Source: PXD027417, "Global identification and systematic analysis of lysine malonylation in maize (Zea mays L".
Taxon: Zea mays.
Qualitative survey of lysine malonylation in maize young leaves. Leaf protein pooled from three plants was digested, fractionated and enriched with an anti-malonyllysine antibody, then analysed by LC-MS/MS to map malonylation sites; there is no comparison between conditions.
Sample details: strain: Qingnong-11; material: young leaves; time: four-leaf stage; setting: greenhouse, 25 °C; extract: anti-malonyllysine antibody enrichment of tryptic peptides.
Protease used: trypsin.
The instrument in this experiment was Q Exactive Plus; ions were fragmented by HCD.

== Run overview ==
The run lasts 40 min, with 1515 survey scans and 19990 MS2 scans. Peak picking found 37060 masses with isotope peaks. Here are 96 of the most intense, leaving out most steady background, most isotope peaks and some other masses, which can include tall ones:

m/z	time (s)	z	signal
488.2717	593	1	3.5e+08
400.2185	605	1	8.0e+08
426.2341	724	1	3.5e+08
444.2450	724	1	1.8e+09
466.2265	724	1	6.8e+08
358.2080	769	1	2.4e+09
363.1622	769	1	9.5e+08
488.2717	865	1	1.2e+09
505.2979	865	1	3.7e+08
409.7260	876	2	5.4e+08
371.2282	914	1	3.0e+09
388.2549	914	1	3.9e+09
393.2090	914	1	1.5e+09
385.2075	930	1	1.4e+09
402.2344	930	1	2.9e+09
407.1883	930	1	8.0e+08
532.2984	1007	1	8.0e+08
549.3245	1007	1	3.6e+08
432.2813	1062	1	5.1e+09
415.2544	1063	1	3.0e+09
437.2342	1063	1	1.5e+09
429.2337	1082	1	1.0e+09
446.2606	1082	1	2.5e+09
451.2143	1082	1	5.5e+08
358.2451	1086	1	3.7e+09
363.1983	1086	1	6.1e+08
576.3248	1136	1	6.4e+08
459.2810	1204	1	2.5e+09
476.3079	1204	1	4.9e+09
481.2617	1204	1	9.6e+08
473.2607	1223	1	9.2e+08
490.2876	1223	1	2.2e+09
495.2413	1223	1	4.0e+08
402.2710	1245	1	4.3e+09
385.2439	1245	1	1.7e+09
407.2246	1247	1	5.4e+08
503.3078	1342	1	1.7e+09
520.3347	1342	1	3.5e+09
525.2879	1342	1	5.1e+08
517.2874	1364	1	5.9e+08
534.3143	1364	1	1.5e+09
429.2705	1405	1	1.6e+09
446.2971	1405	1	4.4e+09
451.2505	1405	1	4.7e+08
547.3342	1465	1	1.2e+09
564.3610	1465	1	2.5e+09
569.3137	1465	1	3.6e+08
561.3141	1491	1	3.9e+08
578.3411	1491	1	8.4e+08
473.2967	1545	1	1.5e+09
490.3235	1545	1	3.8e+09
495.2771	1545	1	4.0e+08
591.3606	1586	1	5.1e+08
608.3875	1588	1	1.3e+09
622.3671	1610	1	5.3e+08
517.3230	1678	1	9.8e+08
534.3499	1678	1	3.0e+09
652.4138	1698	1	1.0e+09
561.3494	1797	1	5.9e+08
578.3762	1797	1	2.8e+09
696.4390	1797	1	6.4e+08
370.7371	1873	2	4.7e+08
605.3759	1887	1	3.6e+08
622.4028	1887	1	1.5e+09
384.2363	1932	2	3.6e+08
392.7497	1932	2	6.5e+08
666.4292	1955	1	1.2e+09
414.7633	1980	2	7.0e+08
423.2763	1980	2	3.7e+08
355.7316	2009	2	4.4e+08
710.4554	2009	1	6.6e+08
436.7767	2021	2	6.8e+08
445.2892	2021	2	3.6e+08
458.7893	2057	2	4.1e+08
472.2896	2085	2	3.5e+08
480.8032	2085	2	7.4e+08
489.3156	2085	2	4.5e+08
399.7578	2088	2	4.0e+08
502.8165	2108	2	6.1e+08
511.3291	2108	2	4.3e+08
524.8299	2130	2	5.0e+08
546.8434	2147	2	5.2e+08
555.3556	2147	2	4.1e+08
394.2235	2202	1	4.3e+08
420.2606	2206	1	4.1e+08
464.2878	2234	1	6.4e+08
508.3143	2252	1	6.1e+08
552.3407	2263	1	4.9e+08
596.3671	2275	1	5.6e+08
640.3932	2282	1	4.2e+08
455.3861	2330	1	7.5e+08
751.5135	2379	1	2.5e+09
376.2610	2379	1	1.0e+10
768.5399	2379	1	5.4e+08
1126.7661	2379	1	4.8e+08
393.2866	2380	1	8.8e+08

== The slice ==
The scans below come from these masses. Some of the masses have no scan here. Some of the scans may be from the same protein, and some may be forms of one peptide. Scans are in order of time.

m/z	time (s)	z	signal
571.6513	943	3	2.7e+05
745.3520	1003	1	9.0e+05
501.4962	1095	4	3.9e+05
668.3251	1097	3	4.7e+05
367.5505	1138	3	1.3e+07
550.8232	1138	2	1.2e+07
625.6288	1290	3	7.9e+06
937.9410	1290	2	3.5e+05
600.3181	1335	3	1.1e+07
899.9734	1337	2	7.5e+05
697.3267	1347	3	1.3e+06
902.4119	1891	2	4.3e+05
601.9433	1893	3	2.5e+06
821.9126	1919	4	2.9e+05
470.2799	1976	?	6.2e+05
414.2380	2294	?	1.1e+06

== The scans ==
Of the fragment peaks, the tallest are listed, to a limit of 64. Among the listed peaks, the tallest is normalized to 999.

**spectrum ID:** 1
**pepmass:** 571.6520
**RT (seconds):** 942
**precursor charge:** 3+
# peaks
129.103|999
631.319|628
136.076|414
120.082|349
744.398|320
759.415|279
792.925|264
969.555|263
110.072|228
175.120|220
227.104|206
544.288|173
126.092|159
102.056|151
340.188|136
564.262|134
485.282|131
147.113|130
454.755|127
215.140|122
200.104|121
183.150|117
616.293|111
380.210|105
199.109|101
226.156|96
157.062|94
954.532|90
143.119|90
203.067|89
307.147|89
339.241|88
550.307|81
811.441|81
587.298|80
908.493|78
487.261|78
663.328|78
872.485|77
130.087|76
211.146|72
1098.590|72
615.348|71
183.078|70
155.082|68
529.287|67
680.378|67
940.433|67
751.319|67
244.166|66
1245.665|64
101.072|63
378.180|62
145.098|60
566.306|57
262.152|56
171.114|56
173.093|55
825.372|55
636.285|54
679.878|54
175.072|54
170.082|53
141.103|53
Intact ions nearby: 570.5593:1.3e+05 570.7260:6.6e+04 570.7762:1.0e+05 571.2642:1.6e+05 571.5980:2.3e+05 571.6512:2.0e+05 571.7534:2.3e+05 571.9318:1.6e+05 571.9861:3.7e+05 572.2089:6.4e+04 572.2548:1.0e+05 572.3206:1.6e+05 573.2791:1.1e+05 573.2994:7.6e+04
Rank 1: KPELFEPLKSGQSPR (99%)
Ion assignments: 101.072 is Q immonium, 102.056 is E immonium, 120.082 is F immonium, 175.120 is y1, 226.156 is b2, 339.241 is int PLK, 340.188 is int PEL, 380.210 is y7(2+), 485.282 is y9(2+), 487.261 is y4, 544.288 is y5, 615.348 is b5, 616.293 is int PELFE, 631.319 is y6, 679.878 is y12(2+), 680.378 is y12(2+) isotope, 744.398 is b6, 759.415 is y7, 792.925 is y14(2+), 954.532 is b8, 969.555 is y9, 1098.590 is y10, 1245.665 is y11

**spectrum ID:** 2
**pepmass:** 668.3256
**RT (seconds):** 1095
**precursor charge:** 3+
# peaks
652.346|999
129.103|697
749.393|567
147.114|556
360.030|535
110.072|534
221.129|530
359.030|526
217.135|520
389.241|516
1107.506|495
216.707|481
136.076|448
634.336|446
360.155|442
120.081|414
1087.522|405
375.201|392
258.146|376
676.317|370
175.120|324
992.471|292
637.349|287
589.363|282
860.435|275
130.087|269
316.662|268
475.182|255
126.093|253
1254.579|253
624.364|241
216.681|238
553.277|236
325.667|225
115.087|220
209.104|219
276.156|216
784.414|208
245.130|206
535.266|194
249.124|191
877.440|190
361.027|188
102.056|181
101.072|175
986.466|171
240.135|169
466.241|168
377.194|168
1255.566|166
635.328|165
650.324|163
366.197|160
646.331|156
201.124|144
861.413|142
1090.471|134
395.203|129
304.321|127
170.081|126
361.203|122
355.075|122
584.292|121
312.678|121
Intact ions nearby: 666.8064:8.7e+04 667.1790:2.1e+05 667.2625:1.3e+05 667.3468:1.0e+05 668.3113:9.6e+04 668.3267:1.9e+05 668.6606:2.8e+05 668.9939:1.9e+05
Rank 1: KEHASVPFDDQC[Carbamidomethyl]SILEK (99%)
Ion assignments: 101.072 is Q immonium, 102.056 is E immonium, 110.072 is H immonium, 120.081 is F immonium, 129.103 is y1-H2O, 130.087 is y1-NH3, 147.114 is y1, 201.124 is int SI, 209.104 is int HA, 217.135 is int PF-CO, 240.135 is b2-H2O, 245.130 is int PF, 258.146 is b2, 276.156 is y2, 360.155 is int PFD, 366.197 is b7-H2O(2+), 375.201 is b7(2+), 377.194 is b3-H2O, 389.241 is y3, 395.203 is b3, 466.241 is b4, 475.182 is int PFDD, 535.266 is b5-H2O, 553.277 is b5, 589.363 is y5, 634.336 is b6-H2O, 635.328 is b6-NH3, 652.346 is b6, 676.317 is y11(2+), 749.393 is b7, 860.435 is y7-NH3, 877.440 is y7, 992.471 is y8, 1090.471 is y9-NH3, 1107.506 is y9, 1254.579 is b11, 1255.566 is b11 isotope

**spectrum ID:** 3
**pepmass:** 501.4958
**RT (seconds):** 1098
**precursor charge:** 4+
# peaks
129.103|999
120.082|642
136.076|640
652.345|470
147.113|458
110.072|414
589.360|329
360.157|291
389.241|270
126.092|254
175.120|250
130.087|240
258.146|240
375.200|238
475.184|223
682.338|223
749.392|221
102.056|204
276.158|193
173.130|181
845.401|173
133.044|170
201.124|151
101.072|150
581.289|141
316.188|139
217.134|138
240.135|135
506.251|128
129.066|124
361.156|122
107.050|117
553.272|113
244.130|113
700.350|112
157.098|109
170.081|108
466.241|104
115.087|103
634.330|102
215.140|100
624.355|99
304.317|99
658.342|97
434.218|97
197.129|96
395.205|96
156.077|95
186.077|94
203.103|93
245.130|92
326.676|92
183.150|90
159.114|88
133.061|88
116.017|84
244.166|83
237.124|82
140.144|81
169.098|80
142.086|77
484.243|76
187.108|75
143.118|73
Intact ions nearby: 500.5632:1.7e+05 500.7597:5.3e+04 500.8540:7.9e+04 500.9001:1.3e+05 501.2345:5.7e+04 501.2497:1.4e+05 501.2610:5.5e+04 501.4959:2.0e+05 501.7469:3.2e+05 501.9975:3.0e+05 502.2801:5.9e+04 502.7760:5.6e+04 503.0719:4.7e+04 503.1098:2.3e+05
Same neutral mass as scan 2, at another charge and at about the same time. Shared peaks include that scan's b5, b6, b7, b7(2+), y1, y2, y3 and y5.
Rank 1: KEHASVPFDDQC[Carbamidomethyl]SILEK (99%)
Ion assignments: 101.072 is Q immonium, 102.056 is E immonium, 110.072 is H immonium, 120.082 is F immonium, 129.103 is y1-H2O, 130.087 is y1-NH3, 133.044 is C(cam) immonium, 147.113 is y1, 240.135 is b2-H2O, 258.146 is b2, 276.158 is y2, 326.676 is b6(2+), 360.157 is int PFD, 361.156 is int C[Carbamidomethyl]SI, 375.200 is b7(2+), 389.241 is y3, 395.205 is b3, 466.241 is b4, 475.184 is int PFDD, 506.251 is b9(2+), 553.272 is b5, 589.360 is y5, 624.355 is a6, 634.330 is b6-H2O, 652.345 is b6, 749.392 is b7

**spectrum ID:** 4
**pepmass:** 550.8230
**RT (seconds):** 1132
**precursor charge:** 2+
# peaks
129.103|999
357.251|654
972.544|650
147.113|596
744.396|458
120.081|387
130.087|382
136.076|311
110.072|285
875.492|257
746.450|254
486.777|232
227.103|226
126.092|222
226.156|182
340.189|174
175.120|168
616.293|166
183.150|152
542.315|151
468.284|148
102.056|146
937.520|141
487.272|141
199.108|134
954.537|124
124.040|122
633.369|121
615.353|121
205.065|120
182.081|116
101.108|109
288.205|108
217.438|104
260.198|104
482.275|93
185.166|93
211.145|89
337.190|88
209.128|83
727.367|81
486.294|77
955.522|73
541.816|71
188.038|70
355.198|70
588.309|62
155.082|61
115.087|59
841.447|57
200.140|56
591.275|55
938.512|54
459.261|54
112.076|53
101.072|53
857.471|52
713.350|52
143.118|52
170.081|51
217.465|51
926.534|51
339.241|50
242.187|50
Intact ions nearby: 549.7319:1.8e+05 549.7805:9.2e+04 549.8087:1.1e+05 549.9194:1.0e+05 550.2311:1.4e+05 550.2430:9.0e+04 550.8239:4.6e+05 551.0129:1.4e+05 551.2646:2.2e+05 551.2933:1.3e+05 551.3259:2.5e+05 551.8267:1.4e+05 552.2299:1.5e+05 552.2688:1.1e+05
Relative to scan 1, this peptide measures about 612.30 Da lighter. The peaks in common include that scan's b2, b5, b6 and b8. Shifted by that mass, divided by the ion's charge: scan 1's y7 to 147.113 (y1 here), y9 to 357.251 (y3 here), y10 to 486.294 (y4 here), y11 to 633.369 (y5 here), y14(2+) to 486.777 (y8(2+) here).
Rank 1: KPELFEPLK (99%)
Ion assignments: 101.108 is a1, 102.056 is E immonium, 120.081 is F immonium, 129.103 is y1-H2O, 130.087 is y1-NH3, 147.113 is y1, 183.150 is int PL-CO, 199.108 is int PE-CO, 209.128 is b2-NH3, 211.145 is int PL, 226.156 is b2, 227.103 is int PE, 242.187 is y2-H2O, 260.198 is y2, 337.190 is b3-H2O, 339.241 is y3-H2O, 340.189 is int PEL, 355.198 is b3, 357.251 is y3, 468.284 is b4, 486.294 is y4, 486.777 is y8(2+), 487.272 is y8(2+) isotope, 541.816 is parent-H2O(2+), 542.315 is parent-NH3(2+), 615.353 is b5, 616.293 is int PELFE, 633.369 is y5, 713.350 is int PELFEP, 727.367 is b6-NH3, 744.396 is b6, 746.450 is y6, 841.447 is b7, 875.492 is y7, 926.534 is a8, 954.537 is b8, 955.522 is y8-NH3, 972.544 is y8

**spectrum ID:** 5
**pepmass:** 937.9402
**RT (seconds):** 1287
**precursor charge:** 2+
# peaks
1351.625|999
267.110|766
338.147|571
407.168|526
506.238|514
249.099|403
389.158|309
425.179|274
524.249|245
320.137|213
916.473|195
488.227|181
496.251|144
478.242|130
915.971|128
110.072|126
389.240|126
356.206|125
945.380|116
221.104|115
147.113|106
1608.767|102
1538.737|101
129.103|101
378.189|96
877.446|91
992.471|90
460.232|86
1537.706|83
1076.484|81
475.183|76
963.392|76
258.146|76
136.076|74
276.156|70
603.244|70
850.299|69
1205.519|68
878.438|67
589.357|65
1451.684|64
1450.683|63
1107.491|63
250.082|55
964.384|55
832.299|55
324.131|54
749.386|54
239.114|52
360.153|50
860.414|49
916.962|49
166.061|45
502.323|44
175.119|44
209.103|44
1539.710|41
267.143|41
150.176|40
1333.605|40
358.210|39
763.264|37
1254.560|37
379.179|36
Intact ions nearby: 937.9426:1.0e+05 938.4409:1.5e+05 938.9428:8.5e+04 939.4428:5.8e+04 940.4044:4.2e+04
Relative to scan 3, the neutral mass is about 128.09 Da lighter. Shared peaks include that scan's y1, y2, y3 and y5. Shifted by that mass: scan 3's b3 to 267.110 (b2 here), b4 to 338.147 (b3 here), b5 to 425.179 (b4 here), b6 to 524.249 (b5 here).
Rank 1: EHASVPFDDQC[Carbamidomethyl]SILEK (99%)
Ion assignments: 110.072 is H immonium, 129.103 is y1-H2O, 147.113 is y1, 209.103 is int HA, 239.114 is a2, 249.099 is b2-H2O, 258.146 is y2-H2O, 267.110 is b2, 276.156 is y2, 320.137 is b3-H2O, 338.147 is b3, 360.153 is int PFD, 389.240 is y3, 407.168 is b4-H2O, 425.179 is b4, 475.183 is int PFDD, 488.227 is y8-NH3(2+), 496.251 is a5, 502.323 is y4, 506.238 is b5-H2O, 524.249 is b5, 589.357 is y5, 603.244 is int PFDDQ, 749.386 is y6, 763.264 is int PFDDQC[Carbamidomethyl], 860.414 is y7-NH3, 877.446 is y7, 878.438 is y7 isotope, 992.471 is y8, 1107.491 is y9, 1254.560 is y10, 1333.605 is y11-H2O, 1351.625 is y11, 1450.683 is y12, 1451.684 is y12 isotope, 1537.706 is y13, 1608.767 is y14

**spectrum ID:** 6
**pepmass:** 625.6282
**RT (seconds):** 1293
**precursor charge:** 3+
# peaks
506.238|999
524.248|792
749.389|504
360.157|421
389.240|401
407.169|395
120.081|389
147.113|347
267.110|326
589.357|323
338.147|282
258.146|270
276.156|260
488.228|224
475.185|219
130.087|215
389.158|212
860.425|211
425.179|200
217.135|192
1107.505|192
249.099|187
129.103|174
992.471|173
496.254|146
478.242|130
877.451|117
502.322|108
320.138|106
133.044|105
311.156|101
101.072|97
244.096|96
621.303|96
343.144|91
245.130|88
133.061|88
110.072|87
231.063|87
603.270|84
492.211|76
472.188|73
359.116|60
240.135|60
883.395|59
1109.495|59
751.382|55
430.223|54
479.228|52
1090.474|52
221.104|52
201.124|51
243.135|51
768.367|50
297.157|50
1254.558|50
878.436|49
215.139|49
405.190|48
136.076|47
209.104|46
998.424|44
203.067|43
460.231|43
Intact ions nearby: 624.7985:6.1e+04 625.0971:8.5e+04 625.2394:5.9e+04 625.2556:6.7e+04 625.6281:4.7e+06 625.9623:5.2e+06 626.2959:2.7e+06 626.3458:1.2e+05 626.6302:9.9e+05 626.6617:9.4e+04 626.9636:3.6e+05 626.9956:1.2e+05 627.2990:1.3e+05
The same neutral mass as scan 5, in a different charge state and at about the same time. Shared peaks include scan 5's y2, y3, y4, y5, y6, y7, y8 and y9.
Rank 1: EHASVPFDDQC[Carbamidomethyl]SILEK (99%)
Ion assignments: 101.072 is Q immonium, 110.072 is H immonium, 120.081 is F immonium, 129.103 is y1-H2O, 130.087 is y1-NH3, 133.044 is C(cam) immonium, 147.113 is y1, 201.124 is int SI, 203.067 is int DD-CO, 209.104 is int HA, 215.139 is int LE-CO, 217.135 is int PF-CO, 231.063 is int DD, 243.135 is int LE, 244.096 is int DQ, 245.130 is int PF, 249.099 is b2-H2O, 258.146 is y2-H2O, 267.110 is b2, 276.156 is y2, 311.156 is b6(2+), 320.138 is b3-H2O, 338.147 is b3, 359.116 is int DDQ, 360.157 is int PFD, 389.240 is y3, 407.169 is b4-H2O, 425.179 is b4, 430.223 is y7-H2O(2+), 475.185 is int PFDD, 488.228 is y8-NH3(2+), 496.254 is a5, 502.322 is y4, 506.238 is b5-H2O, 524.248 is b5, 589.357 is y5, 621.303 is b6, 749.389 is y6, 768.367 is b7, 860.425 is y7-NH3, 877.451 is y7, 883.395 is b8, 992.471 is y8, 998.424 is b9, 1090.474 is y9-NH3, 1107.505 is y9

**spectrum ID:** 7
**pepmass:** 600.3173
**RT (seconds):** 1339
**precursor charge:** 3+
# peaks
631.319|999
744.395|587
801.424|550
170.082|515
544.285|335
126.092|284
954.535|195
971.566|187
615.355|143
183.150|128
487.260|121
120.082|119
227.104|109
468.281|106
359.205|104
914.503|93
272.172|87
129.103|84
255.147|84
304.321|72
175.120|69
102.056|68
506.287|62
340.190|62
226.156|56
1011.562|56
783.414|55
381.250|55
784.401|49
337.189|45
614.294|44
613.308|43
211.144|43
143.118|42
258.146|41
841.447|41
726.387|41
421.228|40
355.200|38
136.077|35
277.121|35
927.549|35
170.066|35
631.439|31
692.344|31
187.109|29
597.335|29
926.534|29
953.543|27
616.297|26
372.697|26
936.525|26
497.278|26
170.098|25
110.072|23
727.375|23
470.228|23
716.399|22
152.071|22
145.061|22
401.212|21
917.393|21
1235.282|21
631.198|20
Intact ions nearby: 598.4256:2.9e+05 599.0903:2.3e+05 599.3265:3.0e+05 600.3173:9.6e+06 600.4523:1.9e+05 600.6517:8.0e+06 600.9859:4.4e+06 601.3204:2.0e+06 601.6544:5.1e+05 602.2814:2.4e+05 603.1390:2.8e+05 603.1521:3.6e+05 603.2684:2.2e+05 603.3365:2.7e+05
Compared with scan 1, this peptide measures about 86.00 Da heavier. The peaks in common include scan 1's b2, b5, b6, b8, y1, y4, y5 and y6.
Rank 1: KPELFEPLK[Malonyl]SGQSPR (99%)
Ion assignments: 102.056 is E immonium, 120.082 is F immonium, 145.061 is int SG, 175.120 is y1, 183.150 is int PL-CO, 211.144 is int PL, 226.156 is b2, 227.104 is int PE, 255.147 is y2-NH3, 272.172 is y2, 277.121 is int FE, 337.189 is b3-H2O, 340.190 is int PEL, 355.200 is b3, 359.205 is y3, 372.697 is b6(2+), 421.228 is b7(2+), 468.281 is b4, 487.260 is y4, 544.285 is y5, 597.335 is b5-H2O, 613.308 is y6-H2O, 614.294 is y6-NH3, 615.355 is b5, 616.297 is int PELFE, 631.319 is y6, 716.399 is a6, 726.387 is b6-H2O, 727.375 is b6-NH3, 744.395 is b6, 841.447 is b7, 926.534 is a8, 936.525 is b8-H2O, 954.535 is b8

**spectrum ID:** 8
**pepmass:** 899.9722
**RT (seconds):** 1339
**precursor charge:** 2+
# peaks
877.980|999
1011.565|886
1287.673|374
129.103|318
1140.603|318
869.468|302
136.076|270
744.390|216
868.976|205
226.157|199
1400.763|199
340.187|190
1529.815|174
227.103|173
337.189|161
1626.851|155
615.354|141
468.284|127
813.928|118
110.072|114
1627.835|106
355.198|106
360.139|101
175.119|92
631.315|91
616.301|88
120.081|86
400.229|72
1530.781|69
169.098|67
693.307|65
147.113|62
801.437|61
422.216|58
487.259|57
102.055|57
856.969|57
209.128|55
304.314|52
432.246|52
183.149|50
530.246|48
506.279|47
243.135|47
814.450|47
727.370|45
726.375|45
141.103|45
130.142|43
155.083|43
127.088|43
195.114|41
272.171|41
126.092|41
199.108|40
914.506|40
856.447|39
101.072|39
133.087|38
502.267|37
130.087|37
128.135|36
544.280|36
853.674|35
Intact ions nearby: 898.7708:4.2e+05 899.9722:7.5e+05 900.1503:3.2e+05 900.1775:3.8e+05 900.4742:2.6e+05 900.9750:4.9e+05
Same neutral mass as scan 7, at another charge and at about the same time. Recurring here: scan 7's b4, b5, b6, y1, y2, y4, y5 and y6.
Rank 1: KPELFEPLK[Malonyl]SGQSPR (99%)
Ion assignments: 101.072 is Q immonium, 102.055 is E immonium, 120.081 is F immonium, 175.119 is y1, 209.128 is b2-NH3, 226.157 is b2, 272.171 is y2, 337.189 is b3-H2O, 355.198 is b3, 468.284 is b4, 487.259 is y4, 544.280 is y5, 615.354 is b5, 631.315 is y6, 726.375 is b6-H2O, 727.370 is b6-NH3, 744.390 is b6

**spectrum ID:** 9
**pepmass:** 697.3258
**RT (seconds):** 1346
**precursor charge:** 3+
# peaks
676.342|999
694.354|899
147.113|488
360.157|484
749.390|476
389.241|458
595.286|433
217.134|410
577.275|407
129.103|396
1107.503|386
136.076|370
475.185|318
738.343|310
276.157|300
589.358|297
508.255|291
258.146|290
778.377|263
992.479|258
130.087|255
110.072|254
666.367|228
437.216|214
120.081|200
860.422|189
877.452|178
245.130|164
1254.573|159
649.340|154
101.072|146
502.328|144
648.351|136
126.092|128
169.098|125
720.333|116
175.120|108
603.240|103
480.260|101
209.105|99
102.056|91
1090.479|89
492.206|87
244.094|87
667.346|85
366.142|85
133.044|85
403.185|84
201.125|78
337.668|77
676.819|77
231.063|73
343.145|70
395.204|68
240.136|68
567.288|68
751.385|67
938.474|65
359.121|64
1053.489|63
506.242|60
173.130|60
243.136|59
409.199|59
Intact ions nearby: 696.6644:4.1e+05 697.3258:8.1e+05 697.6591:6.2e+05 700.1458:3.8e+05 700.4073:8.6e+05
Rank 1: K[Malonyl]EHASVPFDDQC[Carbamidomethyl]SILEK isolated at M+1 (90%)
Ion assignments: 101.072 is Q immonium, 102.056 is E immonium, 110.072 is H immonium, 120.081 is F immonium, 129.103 is y1-H2O, 130.087 is y1-NH3, 133.044 is C(cam) immonium, 147.113 is y1, 258.146 is y2-H2O, 276.157 is y2, 359.121 is int DDQ, 360.157 is int PFD, 389.241 is y3, 395.204 is int HASV, 409.199 is b7-H2O(2+), 475.185 is int PFDD, 502.328 is y4, 589.358 is y5, 603.240 is int PFDDQ, 720.333 is b6-H2O, 738.343 is b6, 749.390 is y6, 860.422 is y7-NH3, 877.452 is y7, 992.479 is y8, 1090.479 is y9-NH3, 1107.503 is y9, 1254.573 is y10

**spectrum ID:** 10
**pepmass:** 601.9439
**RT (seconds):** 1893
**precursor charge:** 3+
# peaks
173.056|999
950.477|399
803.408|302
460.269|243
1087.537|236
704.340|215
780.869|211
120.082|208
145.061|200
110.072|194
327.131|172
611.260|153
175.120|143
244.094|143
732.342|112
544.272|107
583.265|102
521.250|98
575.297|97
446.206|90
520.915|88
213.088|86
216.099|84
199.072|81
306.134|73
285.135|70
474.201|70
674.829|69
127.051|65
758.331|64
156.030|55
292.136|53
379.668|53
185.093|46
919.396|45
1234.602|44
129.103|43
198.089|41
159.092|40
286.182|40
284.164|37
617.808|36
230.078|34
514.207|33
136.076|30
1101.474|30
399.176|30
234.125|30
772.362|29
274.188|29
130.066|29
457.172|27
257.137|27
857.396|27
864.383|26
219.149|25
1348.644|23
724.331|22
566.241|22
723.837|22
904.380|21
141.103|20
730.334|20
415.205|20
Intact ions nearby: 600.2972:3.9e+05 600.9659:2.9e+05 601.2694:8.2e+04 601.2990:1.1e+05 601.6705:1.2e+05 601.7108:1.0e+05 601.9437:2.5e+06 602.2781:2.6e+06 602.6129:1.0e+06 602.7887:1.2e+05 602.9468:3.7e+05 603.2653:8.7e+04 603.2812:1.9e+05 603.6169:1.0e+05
Rank 1: DGAPDNFHFVEDWVR (99%)
Ion assignments: 110.072 is H immonium, 120.082 is F immonium, 145.061 is a2, 159.092 is W immonium, 173.056 is b2, 175.120 is y1, 185.093 is int PD-CO, 213.088 is int PD, 216.099 is a3, 230.078 is int DN, 244.094 is b3, 257.137 is int FH-CO, 274.188 is y2, 285.135 is int FH, 327.131 is int PDN, 399.176 is int NFH, 460.269 is y3, 474.201 is int PDNF, 514.207 is int DNFH, 520.915 is y12(3+), 521.250 is y12(3+) isotope, 544.272 is y8(2+), 575.297 is y4, 611.260 is int PDNFH, 617.808 is y9(2+), 674.829 is y10(2+), 704.340 is y5, 732.342 is y11(2+), 758.331 is int PDNFHF, 772.362 is y12-NH3(2+), 780.869 is y12(2+), 803.408 is y6, 950.477 is y7, 1087.537 is y8, 1234.602 is y9, 1348.644 is y10

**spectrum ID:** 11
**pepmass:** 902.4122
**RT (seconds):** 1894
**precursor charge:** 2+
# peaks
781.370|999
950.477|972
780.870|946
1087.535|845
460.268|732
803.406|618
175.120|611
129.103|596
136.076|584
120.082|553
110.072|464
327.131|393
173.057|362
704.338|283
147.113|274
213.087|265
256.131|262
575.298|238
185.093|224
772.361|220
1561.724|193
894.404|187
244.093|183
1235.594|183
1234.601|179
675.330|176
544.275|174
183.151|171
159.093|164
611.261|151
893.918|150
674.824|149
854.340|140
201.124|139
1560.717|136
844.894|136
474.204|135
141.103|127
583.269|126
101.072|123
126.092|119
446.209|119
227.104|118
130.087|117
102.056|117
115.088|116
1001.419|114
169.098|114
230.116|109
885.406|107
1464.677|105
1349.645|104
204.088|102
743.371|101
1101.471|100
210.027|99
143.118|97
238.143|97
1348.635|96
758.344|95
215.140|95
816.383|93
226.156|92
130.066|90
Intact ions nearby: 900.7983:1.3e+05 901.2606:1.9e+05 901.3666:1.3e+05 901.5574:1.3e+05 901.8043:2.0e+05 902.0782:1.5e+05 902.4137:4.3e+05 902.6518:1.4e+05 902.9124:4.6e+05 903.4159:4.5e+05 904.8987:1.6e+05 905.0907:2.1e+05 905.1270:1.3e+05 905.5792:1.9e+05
Same neutral mass as scan 10, in a different charge state and at about the same time. The peaks in common include scan 10's y6, y7, y8, y8(2+), y9, y10, y10(2+) and y12(2+).
Rank 1: DGAPDNFHFVEDWVR (99%)
Ion assignments: 102.056 is E immonium, 110.072 is H immonium, 120.082 is F immonium, 141.103 is int AP-CO, 159.093 is W immonium, 169.098 is int AP, 173.057 is b2, 175.120 is y1, 185.093 is int PD-CO, 213.087 is int PD, 244.093 is b3, 327.131 is int PDN, 460.268 is y3, 474.204 is int PDNF, 544.275 is y8(2+), 575.298 is y4, 611.261 is int PDNFH, 674.824 is y10(2+), 675.330 is y10(2+) isotope, 704.338 is y5, 772.361 is y12-NH3(2+), 780.870 is y12(2+), 781.370 is y12(2+) isotope, 803.406 is y6, 816.383 is y13(2+), 844.894 is y14(2+), 854.340 is b8, 950.477 is y7, 1001.419 is b9, 1087.535 is y8, 1234.601 is y9, 1235.594 is y9 isotope, 1348.635 is y10, 1349.645 is y10 isotope, 1560.717 is y12, 1561.724 is y12 isotope

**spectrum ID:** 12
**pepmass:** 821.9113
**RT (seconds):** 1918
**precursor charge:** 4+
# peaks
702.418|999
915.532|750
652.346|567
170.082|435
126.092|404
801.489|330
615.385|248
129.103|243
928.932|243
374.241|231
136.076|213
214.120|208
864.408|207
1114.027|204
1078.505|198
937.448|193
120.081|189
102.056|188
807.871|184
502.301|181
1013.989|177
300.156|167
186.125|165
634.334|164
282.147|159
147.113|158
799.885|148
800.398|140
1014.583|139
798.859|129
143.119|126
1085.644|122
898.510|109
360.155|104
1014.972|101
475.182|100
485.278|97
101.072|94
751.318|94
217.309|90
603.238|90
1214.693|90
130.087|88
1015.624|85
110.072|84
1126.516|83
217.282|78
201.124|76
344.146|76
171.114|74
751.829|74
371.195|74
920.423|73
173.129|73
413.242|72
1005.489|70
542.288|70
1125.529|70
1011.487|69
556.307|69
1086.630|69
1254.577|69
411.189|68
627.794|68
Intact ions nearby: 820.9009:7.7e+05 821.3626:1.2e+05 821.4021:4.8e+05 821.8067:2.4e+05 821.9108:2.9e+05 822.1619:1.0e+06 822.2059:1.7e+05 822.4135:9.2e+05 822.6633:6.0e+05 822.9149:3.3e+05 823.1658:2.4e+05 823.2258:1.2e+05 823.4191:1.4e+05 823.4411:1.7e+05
Relative to scan 2, this peptide measures about 1281.66 Da heavier. The peaks in common include scan 2's b6, b11 and y1.
Rank 1: KEHASVPFDDQC[Carbamidomethyl]SILEK[Malonyl]EAVNVSLQNLK (99%)
Ion assignments: 101.072 is Q immonium, 102.056 is E immonium, 110.072 is H immonium, 120.081 is F immonium, 129.103 is y1-H2O, 130.087 is y1-NH3, 143.119 is int AV-CO, 147.113 is y1, 171.114 is int AV, 173.129 is int SI-CO, 186.125 is int VN-CO, 201.124 is int SI, 214.120 is int VN, 282.147 is int EAV-H2O, 300.156 is int EAV, 344.146 is int EK[Malonyl], 360.155 is int PFD, 374.241 is y3, 475.182 is int PFDD, 485.278 is y4-NH3, 502.301 is y4, 603.238 is int PFDDQ, 615.385 is y5, 627.794 is b11(2+), 634.334 is b6-H2O, 652.346 is b6, 702.418 is y6, 751.318 is b13(2+), 751.829 is b13(2+) isotope, 798.859 is b14-H2O(2+), 801.489 is y7, 807.871 is b14(2+), 864.408 is b15(2+), 898.510 is y8-NH3, 915.532 is y8, 920.423 is b16-NH3(2+), 928.932 is b16(2+), 1011.487 is b9, 1014.583 is y9, 1085.644 is y10, 1086.630 is y10 isotope, 1126.516 is b10, 1214.693 is y11, 1254.577 is b11

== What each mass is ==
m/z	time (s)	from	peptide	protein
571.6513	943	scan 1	KPELFEPLKSGQSPR	carbonic anhydrase (A0A8J8Y8T1)
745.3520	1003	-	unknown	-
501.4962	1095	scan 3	KEHASVPFDDQC[Carbamidomethyl]SILEK	carbonic anhydrase (A0A8J8Y8T1)
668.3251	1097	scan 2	KEHASVPFDDQC[Carbamidomethyl]SILEK	carbonic anhydrase (A0A8J8Y8T1)
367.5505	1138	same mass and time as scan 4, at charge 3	KPELFEPLK	carbonic anhydrase (A0A8J8Y8T1)
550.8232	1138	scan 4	KPELFEPLK	carbonic anhydrase (A0A8J8Y8T1)
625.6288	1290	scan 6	EHASVPFDDQC[Carbamidomethyl]SILEK	carbonic anhydrase (A0A8J8Y8T1)
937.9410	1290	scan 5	EHASVPFDDQC[Carbamidomethyl]SILEK	carbonic anhydrase (A0A8J8Y8T1)
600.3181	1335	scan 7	KPELFEPLK[Malonyl]SGQSPR	carbonic anhydrase (A0A8J8Y8T1)
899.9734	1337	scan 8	KPELFEPLK[Malonyl]SGQSPR	carbonic anhydrase (A0A8J8Y8T1)
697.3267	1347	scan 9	K[Malonyl]EHASVPFDDQC[Carbamidomethyl]SILEK isolated at M+1	carbonic anhydrase (A0A8J8Y8T1)
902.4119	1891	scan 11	DGAPDNFHFVEDWVR	carbonic anhydrase (A0A8J8Y8T1)
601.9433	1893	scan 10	DGAPDNFHFVEDWVR	carbonic anhydrase (A0A8J8Y8T1)
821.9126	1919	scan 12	KEHASVPFDDQC[Carbamidomethyl]SILEK[Malonyl]EAVNVSLQNLK	carbonic anhydrase (A0A8J8Y8T1)
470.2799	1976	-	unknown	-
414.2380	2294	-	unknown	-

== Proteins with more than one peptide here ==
- Scans 1, 2, 3, 4, 5, 6, 7, 8, 9, 10, 11 and 12: 6 peptides of carbonic anhydrase (CAHC_0, A0A8J8Y8T1). These scans cover residues 71-85, 165-179 and 190-217 of its 452 residues.